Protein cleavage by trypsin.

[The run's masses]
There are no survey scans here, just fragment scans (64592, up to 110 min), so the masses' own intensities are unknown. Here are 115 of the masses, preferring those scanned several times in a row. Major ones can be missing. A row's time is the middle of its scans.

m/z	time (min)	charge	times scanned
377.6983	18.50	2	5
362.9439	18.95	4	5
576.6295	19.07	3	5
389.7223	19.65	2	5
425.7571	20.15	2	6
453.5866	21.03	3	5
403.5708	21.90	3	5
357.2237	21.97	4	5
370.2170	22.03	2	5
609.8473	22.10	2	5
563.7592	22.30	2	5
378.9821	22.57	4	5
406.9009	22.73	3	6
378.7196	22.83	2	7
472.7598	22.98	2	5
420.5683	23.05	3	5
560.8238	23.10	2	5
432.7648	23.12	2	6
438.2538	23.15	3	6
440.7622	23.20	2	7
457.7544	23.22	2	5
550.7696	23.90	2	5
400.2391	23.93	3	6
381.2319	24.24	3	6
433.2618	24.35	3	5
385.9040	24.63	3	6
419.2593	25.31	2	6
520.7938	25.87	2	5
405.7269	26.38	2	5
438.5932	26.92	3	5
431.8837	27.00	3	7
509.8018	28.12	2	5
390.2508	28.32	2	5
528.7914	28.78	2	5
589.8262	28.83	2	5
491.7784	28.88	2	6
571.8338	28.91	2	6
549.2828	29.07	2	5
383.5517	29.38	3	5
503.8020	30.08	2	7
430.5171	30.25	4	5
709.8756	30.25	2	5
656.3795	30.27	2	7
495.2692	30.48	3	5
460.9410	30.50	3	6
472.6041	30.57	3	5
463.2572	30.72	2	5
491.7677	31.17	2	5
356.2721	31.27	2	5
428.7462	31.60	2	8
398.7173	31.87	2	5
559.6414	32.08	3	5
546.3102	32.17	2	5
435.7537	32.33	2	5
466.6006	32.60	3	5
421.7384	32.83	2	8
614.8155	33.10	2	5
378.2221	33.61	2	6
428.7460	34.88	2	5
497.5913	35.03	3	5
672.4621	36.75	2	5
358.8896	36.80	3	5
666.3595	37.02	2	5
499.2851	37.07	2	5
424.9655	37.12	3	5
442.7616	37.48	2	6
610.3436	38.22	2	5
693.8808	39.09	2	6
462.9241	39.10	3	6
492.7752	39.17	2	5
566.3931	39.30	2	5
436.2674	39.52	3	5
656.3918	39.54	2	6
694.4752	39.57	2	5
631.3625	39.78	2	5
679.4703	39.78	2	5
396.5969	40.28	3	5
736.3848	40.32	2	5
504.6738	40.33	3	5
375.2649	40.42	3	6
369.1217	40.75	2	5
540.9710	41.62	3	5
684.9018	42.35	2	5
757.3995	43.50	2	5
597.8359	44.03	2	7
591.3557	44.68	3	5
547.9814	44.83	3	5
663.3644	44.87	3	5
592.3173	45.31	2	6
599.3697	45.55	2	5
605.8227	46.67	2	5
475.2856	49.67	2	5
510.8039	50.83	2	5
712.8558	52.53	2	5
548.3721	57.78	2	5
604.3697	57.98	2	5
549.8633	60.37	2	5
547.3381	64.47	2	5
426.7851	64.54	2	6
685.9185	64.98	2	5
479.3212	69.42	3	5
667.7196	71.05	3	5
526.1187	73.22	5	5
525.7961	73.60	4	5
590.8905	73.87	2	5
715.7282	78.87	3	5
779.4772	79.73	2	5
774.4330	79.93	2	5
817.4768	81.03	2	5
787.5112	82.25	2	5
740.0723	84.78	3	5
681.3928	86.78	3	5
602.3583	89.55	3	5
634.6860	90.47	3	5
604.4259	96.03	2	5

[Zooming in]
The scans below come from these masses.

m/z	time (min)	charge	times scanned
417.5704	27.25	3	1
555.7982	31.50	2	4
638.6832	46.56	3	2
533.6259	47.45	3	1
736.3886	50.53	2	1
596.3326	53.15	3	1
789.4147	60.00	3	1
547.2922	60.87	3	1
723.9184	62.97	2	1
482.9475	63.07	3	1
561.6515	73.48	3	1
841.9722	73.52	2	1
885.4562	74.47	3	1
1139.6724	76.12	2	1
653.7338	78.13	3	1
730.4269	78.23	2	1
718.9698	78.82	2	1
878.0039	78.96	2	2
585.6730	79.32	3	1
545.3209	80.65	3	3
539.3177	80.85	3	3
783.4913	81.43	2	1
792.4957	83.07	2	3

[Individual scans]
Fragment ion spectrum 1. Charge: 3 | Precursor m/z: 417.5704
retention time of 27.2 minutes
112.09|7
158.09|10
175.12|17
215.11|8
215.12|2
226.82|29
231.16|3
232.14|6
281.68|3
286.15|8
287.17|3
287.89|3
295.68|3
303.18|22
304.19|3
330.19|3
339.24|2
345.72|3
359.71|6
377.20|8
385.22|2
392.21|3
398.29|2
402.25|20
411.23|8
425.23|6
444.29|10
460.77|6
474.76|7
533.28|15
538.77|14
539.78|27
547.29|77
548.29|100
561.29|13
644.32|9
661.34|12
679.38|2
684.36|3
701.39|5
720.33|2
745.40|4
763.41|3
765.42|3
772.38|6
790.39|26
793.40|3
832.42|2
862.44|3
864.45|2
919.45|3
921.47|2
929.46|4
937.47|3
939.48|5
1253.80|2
Interpretation: [+304.2071]-REQMVAGR (secure, 99%)
Annotated peaks:
112.09  immonium R-NH3
158.09  y1-NH3
175.12  y1
215.11  y2-NH3
231.16  b1²⁺
232.14  y2
286.15  y3-NH3
287.17  b2-NH3²⁺
295.68  b2²⁺
303.18  y3
359.71  b3²⁺
385.22  y4-NH3
402.25  y4
425.23  b4²⁺
474.76  b5²⁺
533.28  y5
644.32  y6-NH3
661.34  y6
701.39  b3-NH3
772.38  y7-H2O
790.39  y7
832.42  b4-NH3

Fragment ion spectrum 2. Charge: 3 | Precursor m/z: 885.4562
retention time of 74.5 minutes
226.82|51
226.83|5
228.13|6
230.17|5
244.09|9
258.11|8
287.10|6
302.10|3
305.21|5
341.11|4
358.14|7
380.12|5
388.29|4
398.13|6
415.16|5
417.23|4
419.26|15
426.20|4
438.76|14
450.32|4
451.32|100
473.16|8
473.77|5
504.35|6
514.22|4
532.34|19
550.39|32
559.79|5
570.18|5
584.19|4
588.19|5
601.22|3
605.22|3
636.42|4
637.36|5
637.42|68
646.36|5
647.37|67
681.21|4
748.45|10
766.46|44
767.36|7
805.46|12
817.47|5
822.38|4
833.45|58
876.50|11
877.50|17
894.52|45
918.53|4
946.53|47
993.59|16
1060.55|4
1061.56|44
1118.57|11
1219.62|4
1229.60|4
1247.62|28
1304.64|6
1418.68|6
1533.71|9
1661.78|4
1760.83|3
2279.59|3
Interpretation: [+304.2071]-NIDWLDGEGNDQVQESVK[+304.2071] (secure, 99%)
Annotated peaks:
228.13  int(QV)
244.09  int(DQ)
258.11  int(QE)
287.10  int(GND)
302.10  int(DGE)
305.21  tag ion
358.14  int(NDQ)
415.16  int(GNDQ)
419.26  b1
438.76  y5-H2O²⁺
451.32  y1
504.35  a2
532.34  b2
550.39  y2
637.42  y3
647.37  b3
748.45  y4-H2O
766.46  y4
805.46  a4
833.45  b4
876.50  y5-H2O
877.50  y5-NH3
894.52  y5
918.53  a5
946.53  b5
993.59  y6
1061.56  b6
1118.57  b7
1219.62  a8
1229.60  b8-H2O
1247.62  b8
1304.64  b9
1418.68  b10
1533.71  b11
1661.78  b12
1760.83  b13

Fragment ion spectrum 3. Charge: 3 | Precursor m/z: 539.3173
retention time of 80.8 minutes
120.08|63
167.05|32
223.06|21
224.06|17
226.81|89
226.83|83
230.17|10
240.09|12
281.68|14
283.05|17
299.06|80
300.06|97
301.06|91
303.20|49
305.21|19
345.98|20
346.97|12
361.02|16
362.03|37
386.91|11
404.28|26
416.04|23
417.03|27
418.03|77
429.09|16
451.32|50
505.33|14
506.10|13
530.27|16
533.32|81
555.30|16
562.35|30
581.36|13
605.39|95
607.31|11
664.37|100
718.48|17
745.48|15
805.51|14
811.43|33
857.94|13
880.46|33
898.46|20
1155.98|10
Interpretation: [+304.2071]-VEMFSLAT[-18.0106]K[+304.2071] (probable, 90%)
Annotated peaks:
120.08  immonium F
303.20  y3²⁺
305.21  tag ion
404.28  b1
451.32  y1
505.33  a2
533.32  b2
605.39  y3
664.37  b3
718.48  y4
805.51  y5
811.43  b4
880.46  b5-H2O
898.46  b5

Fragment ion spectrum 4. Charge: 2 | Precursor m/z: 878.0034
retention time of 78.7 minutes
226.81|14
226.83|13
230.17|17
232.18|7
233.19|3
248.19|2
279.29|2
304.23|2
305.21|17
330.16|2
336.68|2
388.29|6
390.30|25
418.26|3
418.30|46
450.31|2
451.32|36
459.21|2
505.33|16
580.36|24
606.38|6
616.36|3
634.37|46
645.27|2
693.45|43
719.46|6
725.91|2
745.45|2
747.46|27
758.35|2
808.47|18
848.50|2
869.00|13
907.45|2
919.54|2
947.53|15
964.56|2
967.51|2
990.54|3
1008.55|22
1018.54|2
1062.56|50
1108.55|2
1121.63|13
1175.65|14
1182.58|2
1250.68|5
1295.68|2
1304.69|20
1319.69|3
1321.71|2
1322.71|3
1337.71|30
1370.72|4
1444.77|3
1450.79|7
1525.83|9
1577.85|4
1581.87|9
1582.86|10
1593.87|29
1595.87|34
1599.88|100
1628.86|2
Interpretation: [+304.2071]-ISEIEADLEK[+304.2071] (secure, 99%)
Annotated peaks:
305.21  tag ion
330.16  int(SEI)
390.30  a1
418.30  b1
451.32  y1
459.21  int(SEIE)
505.33  b2
580.36  y2
606.38  a3
616.36  b3-H2O
634.37  b3
693.45  y3
719.46  a4
747.46  b4
808.47  y4
869.00  precursor-H2O²⁺
919.54  a6
947.53  b6
990.54  y6-H2O
1008.55  y6
1062.56  b7
1121.63  y7
1175.65  b8
1250.68  y8
1304.69  b9
1319.69  y9-H2O
1337.71  y9

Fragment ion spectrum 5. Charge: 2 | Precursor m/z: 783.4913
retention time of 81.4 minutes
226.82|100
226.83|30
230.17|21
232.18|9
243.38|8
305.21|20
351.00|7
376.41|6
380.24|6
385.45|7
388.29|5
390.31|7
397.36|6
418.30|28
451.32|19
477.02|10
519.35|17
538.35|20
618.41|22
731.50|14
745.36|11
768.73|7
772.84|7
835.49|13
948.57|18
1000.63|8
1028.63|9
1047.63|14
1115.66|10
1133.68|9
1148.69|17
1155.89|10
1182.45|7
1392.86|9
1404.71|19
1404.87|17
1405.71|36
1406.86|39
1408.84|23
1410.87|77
Interpretation: [+304.2071]-LTVLD[-18.0106]SLSK[+304.2071] (uncertain, 50%); or [+304.2071]-LTVLDS[-18.0106]LSK[+304.2071] (outside chance, 35%)
Annotated peaks, assuming the first:
305.21  tag ion
390.31  a1
418.30  b1
451.32  y1
519.35  b2
538.35  y2
618.41  b3
731.50  b4
835.49  y5
948.57  y6
1000.63  a7
1028.63  b7
1047.63  y7
1115.66  b8
1148.69  y8

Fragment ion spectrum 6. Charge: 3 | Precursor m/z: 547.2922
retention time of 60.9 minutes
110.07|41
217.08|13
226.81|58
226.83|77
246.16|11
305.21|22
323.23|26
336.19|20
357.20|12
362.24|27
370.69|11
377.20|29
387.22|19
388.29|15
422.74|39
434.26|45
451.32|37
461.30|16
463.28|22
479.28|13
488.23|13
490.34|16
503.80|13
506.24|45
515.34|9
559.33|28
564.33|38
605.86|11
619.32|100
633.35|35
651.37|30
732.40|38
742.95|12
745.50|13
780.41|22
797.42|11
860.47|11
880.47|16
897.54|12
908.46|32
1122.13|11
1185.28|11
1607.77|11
Interpretation: [+304.2071]-GTTSEQIIEMAR (secure, 99%)
Annotated peaks:
217.08  int(SE)
246.16  y2
305.21  tag ion
362.24  b1
377.20  y3
463.28  b2
488.23  y4-H2O
506.24  y4
564.33  b3
619.32  y5
633.35  b4-H2O
651.37  b4
732.40  y6
780.41  b5
860.47  y7
880.47  a6
908.46  b6

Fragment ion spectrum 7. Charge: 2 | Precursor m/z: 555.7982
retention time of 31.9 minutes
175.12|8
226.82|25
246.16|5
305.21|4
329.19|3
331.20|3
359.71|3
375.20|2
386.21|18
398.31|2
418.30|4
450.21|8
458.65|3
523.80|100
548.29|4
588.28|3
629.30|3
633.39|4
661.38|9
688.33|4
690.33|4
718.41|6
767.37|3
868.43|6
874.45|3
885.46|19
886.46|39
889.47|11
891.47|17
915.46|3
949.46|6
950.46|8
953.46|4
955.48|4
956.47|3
Interpretation: [+304.2071]-LQDGM[+15.9949]AR (favoured, 80%); or other (outside chance, 20%)
Annotated peaks:
175.12  y1
246.16  y2
305.21  tag ion
329.19  y3-CH4SO
386.21  y4-CH4SO
418.30  b1
450.21  y4
523.80  precursor-CH4SO²⁺
629.30  y6-CH4SO
633.39  a3
661.38  b3
718.41  b4

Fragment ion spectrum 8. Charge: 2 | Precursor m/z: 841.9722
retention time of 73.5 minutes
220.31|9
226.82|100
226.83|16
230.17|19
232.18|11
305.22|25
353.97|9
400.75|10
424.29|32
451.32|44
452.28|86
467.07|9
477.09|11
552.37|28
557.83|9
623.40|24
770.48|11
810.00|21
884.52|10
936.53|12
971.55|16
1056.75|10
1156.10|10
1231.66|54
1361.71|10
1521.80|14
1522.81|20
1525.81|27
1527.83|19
Interpretation: [+304.2071]-FPYSNFATK[+304.2071] (secure, 99%)
Annotated peaks:
305.22  tag ion
424.29  a1
451.32  y1
452.28  b1
552.37  y2
623.40  y3
770.48  y4
884.52  y5
971.55  y6
1231.66  y8

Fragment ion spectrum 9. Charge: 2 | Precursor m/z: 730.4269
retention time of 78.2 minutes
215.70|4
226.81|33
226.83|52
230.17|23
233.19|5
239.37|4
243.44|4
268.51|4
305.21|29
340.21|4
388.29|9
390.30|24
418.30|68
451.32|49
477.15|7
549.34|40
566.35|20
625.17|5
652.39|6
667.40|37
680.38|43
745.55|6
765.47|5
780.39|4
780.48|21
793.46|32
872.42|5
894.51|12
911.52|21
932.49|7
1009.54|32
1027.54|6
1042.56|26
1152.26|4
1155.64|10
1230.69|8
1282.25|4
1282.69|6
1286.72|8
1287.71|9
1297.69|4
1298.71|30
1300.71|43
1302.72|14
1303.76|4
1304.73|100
Interpretation: [+304.2071]-LMMLTDK[+304.2071] (secure, 99%)
Annotated peaks:
305.21  tag ion
390.30  a1
418.30  b1
451.32  y1
549.34  b2
566.35  y2
652.39  a3
667.40  y3
680.38  b3
765.47  a4
780.48  y4
793.46  b4
894.51  b5
911.52  y5
1009.54  b6
1042.56  y6

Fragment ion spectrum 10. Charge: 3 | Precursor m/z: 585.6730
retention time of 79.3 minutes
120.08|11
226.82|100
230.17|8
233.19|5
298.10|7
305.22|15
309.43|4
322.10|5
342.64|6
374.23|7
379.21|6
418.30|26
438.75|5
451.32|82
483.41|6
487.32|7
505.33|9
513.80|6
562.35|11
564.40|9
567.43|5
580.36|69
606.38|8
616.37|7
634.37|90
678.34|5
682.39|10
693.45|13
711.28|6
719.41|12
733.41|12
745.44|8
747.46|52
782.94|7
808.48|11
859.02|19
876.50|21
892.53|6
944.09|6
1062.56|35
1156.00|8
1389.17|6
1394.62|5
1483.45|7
The same neutral mass as scan 4, in a different charge state. Recurring here: that scan's b2, b3, b4, b7, y1, y2, y3 and y4.
Interpretation: [+304.2071]-ISEIEADLEK[+304.2071] (secure, 99%)
Annotated peaks:
305.22  tag ion
418.30  b1
451.32  y1
487.32  b2-H2O
505.33  b2
562.35  y2-H2O
580.36  y2
606.38  a3
616.37  b3-H2O
634.37  b3
693.45  y3
747.46  b4
808.48  y4
876.50  b5
1062.56  b7

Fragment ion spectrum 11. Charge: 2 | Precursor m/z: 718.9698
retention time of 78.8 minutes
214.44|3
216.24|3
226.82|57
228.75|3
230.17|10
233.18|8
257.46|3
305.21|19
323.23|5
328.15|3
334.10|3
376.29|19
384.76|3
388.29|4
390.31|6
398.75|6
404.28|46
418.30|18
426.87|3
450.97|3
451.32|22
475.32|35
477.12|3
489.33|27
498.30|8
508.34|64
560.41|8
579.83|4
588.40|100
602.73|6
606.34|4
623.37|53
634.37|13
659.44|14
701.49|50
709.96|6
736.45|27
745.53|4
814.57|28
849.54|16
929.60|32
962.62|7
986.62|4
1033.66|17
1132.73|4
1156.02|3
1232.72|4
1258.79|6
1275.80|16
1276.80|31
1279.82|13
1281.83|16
Interpretation: [+42.0106]-K[+304.2071]LIIDGK[+304.2071] (uncertain, 45%); or [+42.0106]-K[+304.2071]LIIGDK[+304.2071] (outside chance, 30%); or other (outside chance, 25%)
Annotated peaks, assuming the first:
305.21  tag ion
451.32  y1
475.32  b1
508.34  y2
560.41  a2
588.40  b2
606.34  y3-NH3
623.37  y3
701.49  b3
709.96  precursor-H2O²⁺
736.45  y4
814.57  b4
849.54  y5
929.60  b5
962.62  y6
986.62  b6

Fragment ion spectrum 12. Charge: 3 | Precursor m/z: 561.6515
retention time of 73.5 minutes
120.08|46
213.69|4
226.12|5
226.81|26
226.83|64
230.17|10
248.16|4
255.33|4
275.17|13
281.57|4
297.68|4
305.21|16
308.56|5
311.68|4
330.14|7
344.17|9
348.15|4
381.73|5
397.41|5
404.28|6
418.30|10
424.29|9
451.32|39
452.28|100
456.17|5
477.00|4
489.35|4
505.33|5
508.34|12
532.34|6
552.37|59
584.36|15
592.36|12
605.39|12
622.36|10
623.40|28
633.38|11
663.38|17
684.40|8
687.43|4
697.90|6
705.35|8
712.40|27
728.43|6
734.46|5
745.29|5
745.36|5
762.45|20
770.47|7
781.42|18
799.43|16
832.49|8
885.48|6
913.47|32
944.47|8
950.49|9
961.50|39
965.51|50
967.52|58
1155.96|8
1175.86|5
Same neutral mass as scan 8, in a different charge state and at about the same time. Recurring here: that scan's b1, y1, y2, y3 and y4.
Interpretation: [+304.2071]-FPYSNFATK[+304.2071] (secure, 99%)
Annotated peaks:
120.08  immonium F
305.21  tag ion
330.14  int(PYS-H2O)
348.15  int(PYS)
424.29  a1
451.32  y1
452.28  b1
552.37  y2
605.39  y3-H2O
623.40  y3
684.40  a3
712.40  b3
770.47  y4
781.42  b4-H2O
799.43  b4
913.47  b5

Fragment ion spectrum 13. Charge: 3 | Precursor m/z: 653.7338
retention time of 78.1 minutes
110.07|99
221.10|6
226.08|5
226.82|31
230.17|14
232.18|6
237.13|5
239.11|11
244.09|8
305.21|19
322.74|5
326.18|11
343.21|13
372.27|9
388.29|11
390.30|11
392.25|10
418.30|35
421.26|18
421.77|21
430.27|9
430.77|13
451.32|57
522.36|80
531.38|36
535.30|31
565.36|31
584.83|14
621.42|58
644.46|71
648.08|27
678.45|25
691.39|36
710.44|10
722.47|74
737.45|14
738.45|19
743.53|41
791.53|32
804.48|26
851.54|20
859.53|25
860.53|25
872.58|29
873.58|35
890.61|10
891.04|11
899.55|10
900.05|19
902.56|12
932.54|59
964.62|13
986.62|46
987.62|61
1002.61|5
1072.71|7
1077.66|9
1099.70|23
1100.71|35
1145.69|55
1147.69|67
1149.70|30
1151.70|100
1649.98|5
Interpretation: [+304.2071]-SIDALQHVLINK[+304.2071] (secure, 99%)
Annotated peaks:
110.07  immonium H
305.21  tag ion
392.25  b1
451.32  y1
535.30  b7²⁺
565.36  y2
584.83  b8²⁺
678.45  y3
691.39  b4
791.53  y4
804.48  b5
873.58  y5-NH3
932.54  b6
Further peaks fit a co-eluting peptide: [+304.2071]-ILLVENIHTVAK[+304.2071] [z=3] - y2 522.36, b2 531.38, y3 621.42, b3 644.46, y4 722.47, b4 743.53, y5 859.53, b5 872.58, b6 986.62, b7 1099.70

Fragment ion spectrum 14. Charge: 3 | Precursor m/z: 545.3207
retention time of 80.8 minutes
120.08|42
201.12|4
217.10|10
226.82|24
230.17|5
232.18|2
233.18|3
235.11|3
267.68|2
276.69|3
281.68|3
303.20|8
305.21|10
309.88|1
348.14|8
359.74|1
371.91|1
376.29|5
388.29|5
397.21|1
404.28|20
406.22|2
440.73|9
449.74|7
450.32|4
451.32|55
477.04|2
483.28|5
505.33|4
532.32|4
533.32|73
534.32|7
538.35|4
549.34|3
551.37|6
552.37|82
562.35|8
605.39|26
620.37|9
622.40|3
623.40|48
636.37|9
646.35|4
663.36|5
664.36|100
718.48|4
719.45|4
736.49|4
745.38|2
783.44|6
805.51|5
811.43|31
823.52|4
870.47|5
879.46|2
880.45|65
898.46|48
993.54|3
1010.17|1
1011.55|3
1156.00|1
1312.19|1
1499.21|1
Compared with scan 3, the neutral mass is about 18.01 Da heavier. The peaks in common include scan 3's b1, b2, b3, b4, b5 and y1. Shifted by that mass: scan 3's y3 to 623.40, y4 to 736.49, y5 to 823.52.
Interpretation: [+304.2071]-VEMFSLATK[+304.2071] (secure, 99%)
Annotated peaks:
120.08  immonium F
201.12  int(SL)
217.10  int(FS-H2O)
235.11  int(FS)
267.68  y2-H2O²⁺
276.69  y2²⁺
303.20  y3-H2O²⁺
305.21  tag ion
359.74  y4-H2O²⁺
376.29  a1
404.28  b1
451.32  y1
505.33  a2
533.32  b2
552.37  y2
605.39  y3-H2O
623.40  y3
636.37  a3
646.35  b3-H2O
664.36  b3
718.48  y4-H2O
736.49  y4
783.44  a4
805.51  y5-H2O
811.43  b4
823.52  y5
870.47  a5
880.45  b5-H2O
898.46  b5
993.54  b6-H2O
1011.55  b6

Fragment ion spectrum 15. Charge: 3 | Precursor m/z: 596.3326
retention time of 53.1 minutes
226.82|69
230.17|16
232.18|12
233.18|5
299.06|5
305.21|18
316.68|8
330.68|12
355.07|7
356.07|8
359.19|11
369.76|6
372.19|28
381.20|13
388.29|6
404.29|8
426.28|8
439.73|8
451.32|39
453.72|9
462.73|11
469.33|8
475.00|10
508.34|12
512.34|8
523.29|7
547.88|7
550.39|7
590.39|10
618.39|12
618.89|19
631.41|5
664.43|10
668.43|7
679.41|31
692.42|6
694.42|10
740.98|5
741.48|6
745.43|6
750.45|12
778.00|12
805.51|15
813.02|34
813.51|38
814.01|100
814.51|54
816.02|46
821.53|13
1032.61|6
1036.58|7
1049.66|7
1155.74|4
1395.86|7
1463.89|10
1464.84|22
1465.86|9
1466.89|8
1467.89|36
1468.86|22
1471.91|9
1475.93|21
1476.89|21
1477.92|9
Interpretation: [+304.2071]-AM[+15.9949]HTYLAPMK[+304.2071] (secure, 99%)
Annotated peaks:
305.21  tag ion
330.68  b3²⁺
372.19  b4-H2O²⁺
381.20  b4²⁺
451.32  y1
453.72  b5-H2O²⁺
462.73  b5²⁺
523.29  b2
679.41  y3
750.45  y4

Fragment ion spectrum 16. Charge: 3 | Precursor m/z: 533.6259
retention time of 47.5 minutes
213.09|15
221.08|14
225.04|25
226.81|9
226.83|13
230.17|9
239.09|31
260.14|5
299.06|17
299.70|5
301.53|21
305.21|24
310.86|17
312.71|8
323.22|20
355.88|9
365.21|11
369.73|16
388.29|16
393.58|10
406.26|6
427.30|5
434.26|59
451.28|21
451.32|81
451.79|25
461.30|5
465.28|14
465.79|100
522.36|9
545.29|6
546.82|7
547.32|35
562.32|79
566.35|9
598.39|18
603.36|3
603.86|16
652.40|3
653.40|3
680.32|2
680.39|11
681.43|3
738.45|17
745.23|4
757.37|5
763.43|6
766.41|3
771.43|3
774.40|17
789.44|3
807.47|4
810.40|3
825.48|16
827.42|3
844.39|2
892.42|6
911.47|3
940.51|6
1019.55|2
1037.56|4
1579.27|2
Interpretation: [+304.2071]-EQPDSGT[-18.0106]FK[+304.2071] (probable, 85%); or other (outside chance, 15%)
Annotated peaks:
299.70  y2²⁺
305.21  tag ion
369.73  y4²⁺
406.26  a1
434.26  b1
451.32  y1
545.29  b2-NH3
562.32  b2
598.39  y2
681.43  y3
738.45  y4
757.37  b4-NH3
774.40  b4
807.47  y5-H2O
825.48  y5
844.39  b5-NH3
940.51  y6
1019.55  y7-H2O
1037.56  y7

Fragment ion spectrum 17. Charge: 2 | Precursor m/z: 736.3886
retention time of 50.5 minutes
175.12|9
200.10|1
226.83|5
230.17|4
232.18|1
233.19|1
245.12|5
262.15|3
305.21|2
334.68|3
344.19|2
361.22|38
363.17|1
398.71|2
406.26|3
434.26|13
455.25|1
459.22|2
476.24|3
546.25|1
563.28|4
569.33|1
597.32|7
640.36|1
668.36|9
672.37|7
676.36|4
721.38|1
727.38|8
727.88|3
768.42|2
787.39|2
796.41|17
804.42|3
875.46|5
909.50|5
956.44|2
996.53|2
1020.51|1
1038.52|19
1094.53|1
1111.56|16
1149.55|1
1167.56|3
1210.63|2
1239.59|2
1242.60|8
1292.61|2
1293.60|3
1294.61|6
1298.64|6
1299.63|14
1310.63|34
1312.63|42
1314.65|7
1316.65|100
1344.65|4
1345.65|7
Interpretation: [+304.2071]-EYAQLSDVSR (secure, 99%)
Annotated peaks:
175.12  y1
200.10  int(AQ)
245.12  y2-NH3
262.15  y2
305.21  tag ion
344.19  y3-NH3
361.22  y3
363.17  int(YAQ)
406.26  a1
434.26  b1
459.22  y4-NH3
476.24  y4
546.25  y5-NH3
563.28  y5
569.33  a2
597.32  b2
640.36  a3
668.36  b3
676.36  y6
727.38  precursor-H2O²⁺
727.88  precursor-NH3²⁺
768.42  a4
787.39  y7-NH3
796.41  b4
804.42  y7
875.46  y8
909.50  b5
996.53  b6
1020.51  y9-H2O
1038.52  y9
1094.53  b7-NH3
1111.56  b7
1210.63  b8

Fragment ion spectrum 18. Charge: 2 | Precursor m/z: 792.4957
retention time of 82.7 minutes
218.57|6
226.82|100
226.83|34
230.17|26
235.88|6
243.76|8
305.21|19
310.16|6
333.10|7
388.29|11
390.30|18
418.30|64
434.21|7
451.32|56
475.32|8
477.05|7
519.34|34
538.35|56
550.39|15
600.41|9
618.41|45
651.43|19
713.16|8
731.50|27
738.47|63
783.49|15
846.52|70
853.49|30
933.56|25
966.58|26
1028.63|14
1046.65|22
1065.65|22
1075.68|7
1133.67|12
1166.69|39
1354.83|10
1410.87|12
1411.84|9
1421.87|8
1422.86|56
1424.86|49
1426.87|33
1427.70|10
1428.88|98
Interpretation: [+304.2071]-LTVLDSLSK[+304.2071] (secure, 99%)
Annotated peaks:
305.21  tag ion
390.30  a1
418.30  b1
451.32  y1
519.34  b2
538.35  y2
600.41  b3-H2O
618.41  b3
651.43  y3
731.50  b4
738.47  y4
783.49  precursor-H2O²⁺
846.52  b5
853.49  y5
933.56  b6
966.58  y6
1028.63  b7-H2O
1046.65  b7
1065.65  y7
1133.67  b8
1166.69  y8

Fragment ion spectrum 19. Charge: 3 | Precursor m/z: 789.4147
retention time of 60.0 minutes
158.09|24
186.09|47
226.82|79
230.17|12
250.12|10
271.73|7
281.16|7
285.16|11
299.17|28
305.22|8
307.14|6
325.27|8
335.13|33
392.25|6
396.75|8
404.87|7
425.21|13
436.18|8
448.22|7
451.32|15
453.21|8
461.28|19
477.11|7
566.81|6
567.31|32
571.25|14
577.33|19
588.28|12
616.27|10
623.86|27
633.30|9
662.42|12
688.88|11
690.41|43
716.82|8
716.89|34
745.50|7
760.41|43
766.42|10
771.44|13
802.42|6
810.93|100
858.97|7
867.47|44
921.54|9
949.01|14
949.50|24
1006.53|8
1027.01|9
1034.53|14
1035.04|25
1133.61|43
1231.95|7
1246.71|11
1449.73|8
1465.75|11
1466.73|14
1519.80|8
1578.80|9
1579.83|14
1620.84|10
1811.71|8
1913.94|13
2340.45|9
Interpretation: NAIGNYITSGELPDENARK[+304.2071] (secure, 99%)
Annotated peaks:
158.09  a2
186.09  b2
281.16  b3-H2O
285.16  int(IGN)
299.17  b3
305.22  tag ion
335.13  int(GNY)
396.75  y4²⁺
448.22  int(IGNY)
451.32  y1
453.21  b5-NH3
461.28  y5²⁺
567.31  y7²⁺
616.27  b6-NH3
623.86  y8²⁺
633.30  b6
716.89  y10²⁺
760.41  y11²⁺
802.42  y12-NH3²⁺
810.93  y12²⁺
867.47  y13²⁺
921.54  y5
949.01  y14²⁺
949.50  y14²⁺ iso1
1034.53  y16²⁺
1035.04  y16²⁺ iso1
1133.61  y7
1246.71  y8
1519.80  y11
1620.84  y12

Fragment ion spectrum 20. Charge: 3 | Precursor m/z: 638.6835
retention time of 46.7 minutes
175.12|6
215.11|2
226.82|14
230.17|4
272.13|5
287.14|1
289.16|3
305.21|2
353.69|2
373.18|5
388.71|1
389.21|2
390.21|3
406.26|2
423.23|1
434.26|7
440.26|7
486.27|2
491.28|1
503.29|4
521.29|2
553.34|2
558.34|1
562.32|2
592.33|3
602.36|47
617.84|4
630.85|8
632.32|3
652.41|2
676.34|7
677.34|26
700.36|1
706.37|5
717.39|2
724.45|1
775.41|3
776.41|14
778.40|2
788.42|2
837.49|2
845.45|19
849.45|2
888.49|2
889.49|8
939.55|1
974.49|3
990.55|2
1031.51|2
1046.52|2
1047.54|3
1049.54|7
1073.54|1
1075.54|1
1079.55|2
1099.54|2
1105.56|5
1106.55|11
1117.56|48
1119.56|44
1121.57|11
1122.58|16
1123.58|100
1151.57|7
Interpretation: [+304.2071]-SEANAQATNAVIPPAR (probable, 90%)
Annotated peaks:
175.12  y1
305.21  tag ion
423.23  y4-NH3
440.26  y4
521.29  b2
553.34  y5
592.33  b3
652.41  y6
706.37  b4
837.49  y8

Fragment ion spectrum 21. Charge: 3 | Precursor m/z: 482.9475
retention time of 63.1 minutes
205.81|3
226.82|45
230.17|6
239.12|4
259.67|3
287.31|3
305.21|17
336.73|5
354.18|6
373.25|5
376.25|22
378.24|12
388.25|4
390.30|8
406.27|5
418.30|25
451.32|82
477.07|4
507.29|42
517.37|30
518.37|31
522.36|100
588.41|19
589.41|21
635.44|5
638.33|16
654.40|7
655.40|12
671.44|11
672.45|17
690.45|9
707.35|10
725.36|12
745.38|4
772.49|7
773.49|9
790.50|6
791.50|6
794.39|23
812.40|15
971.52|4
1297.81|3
Interpretation: [+304.2071]-AMMSSLAK[+304.2071] (secure, 99%)
Annotated peaks:
305.21  tag ion
376.25  b1
451.32  y1
507.29  b2
522.36  y2
635.44  y3
638.33  b3
707.35  b4-H2O
725.36  b4
794.39  b5-H2O
812.40  b5

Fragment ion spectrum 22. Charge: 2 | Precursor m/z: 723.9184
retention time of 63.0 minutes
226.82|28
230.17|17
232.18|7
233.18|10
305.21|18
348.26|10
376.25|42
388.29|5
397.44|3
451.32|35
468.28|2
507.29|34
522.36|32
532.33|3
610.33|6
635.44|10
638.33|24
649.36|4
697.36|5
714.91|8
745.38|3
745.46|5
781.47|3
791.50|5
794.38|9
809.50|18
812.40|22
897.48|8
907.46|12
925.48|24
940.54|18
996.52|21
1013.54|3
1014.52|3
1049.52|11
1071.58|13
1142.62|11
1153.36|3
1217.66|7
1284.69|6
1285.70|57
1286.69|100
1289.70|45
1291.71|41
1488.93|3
Same neutral mass as scan 21, at another charge and at about the same time. Recurring here: that scan's b1, b2, b3, b5, y1, y2 and y3.
Interpretation: [+304.2071]-AMMSSLAK[+304.2071] (secure, 99%)
Annotated peaks:
305.21  tag ion
348.26  a1
376.25  b1
451.32  y1
507.29  b2
522.36  y2
610.33  a3
635.44  y3
638.33  b3
714.91  precursor-H2O²⁺
791.50  y5-H2O
794.38  b5-H2O
809.50  y5
812.40  b5
907.46  b6-H2O
925.48  b6
940.54  y6
996.52  b7
1071.58  y7

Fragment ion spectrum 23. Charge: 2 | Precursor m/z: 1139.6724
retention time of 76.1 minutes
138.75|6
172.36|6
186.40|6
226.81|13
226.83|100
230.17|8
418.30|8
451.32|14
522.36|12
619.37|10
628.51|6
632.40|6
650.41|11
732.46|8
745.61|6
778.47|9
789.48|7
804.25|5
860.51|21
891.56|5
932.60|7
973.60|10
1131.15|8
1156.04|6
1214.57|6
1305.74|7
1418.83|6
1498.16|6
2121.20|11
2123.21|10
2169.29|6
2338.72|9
Interpretation: [+304.2071]-INSLGALTGGQALQQAK[+304.2071] (secure, 99%)
Annotated peaks:
418.30  b1
451.32  y1
522.36  y2
619.37  b3
632.40  y3-H2O
650.41  y3
732.46  b4
778.47  y4
789.48  b5
860.51  b6
891.56  y5
973.60  b7
1131.15  precursor-NH3²⁺
1305.74  y10
1418.83  y11

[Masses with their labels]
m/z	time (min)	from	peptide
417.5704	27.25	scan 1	[+304.2071]-REQMVAGR
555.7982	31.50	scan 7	[+304.2071]-LQDGM[+15.9949]AR (uncertain)
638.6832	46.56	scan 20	[+304.2071]-SEANAQATNAVIPPAR
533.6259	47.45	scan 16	[+304.2071]-EQPDSGT[-18.0106]FK[+304.2071]
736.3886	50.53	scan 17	[+304.2071]-EYAQLSDVSR
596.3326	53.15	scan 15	[+304.2071]-AM[+15.9949]HTYLAPMK[+304.2071]
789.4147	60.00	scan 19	NAIGNYITSGELPDENARK[+304.2071]
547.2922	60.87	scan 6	[+304.2071]-GTTSEQIIEMAR
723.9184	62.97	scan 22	[+304.2071]-AMMSSLAK[+304.2071]
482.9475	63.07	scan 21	[+304.2071]-AMMSSLAK[+304.2071]
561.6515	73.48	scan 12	[+304.2071]-FPYSNFATK[+304.2071]
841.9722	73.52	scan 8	[+304.2071]-FPYSNFATK[+304.2071]
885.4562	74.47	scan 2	[+304.2071]-NIDWLDGEGNDQVQESVK[+304.2071]
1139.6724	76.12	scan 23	[+304.2071]-INSLGALTGGQALQQAK[+304.2071]
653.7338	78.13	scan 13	[+304.2071]-SIDALQHVLINK[+304.2071]
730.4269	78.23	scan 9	[+304.2071]-LMMLTDK[+304.2071]
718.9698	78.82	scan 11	[+42.0106]-K[+304.2071]LIIDGK[+304.2071] (only a guess)
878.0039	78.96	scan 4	[+304.2071]-ISEIEADLEK[+304.2071]
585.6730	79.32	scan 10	[+304.2071]-ISEIEADLEK[+304.2071]
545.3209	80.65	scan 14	[+304.2071]-VEMFSLATK[+304.2071]
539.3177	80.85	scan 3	[+304.2071]-VEMFSLAT[-18.0106]K[+304.2071]
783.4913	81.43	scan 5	[+304.2071]-LTVLD[-18.0106]SLSK[+304.2071] (site uncertain)
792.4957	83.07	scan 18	[+304.2071]-LTVLDSLSK[+304.2071]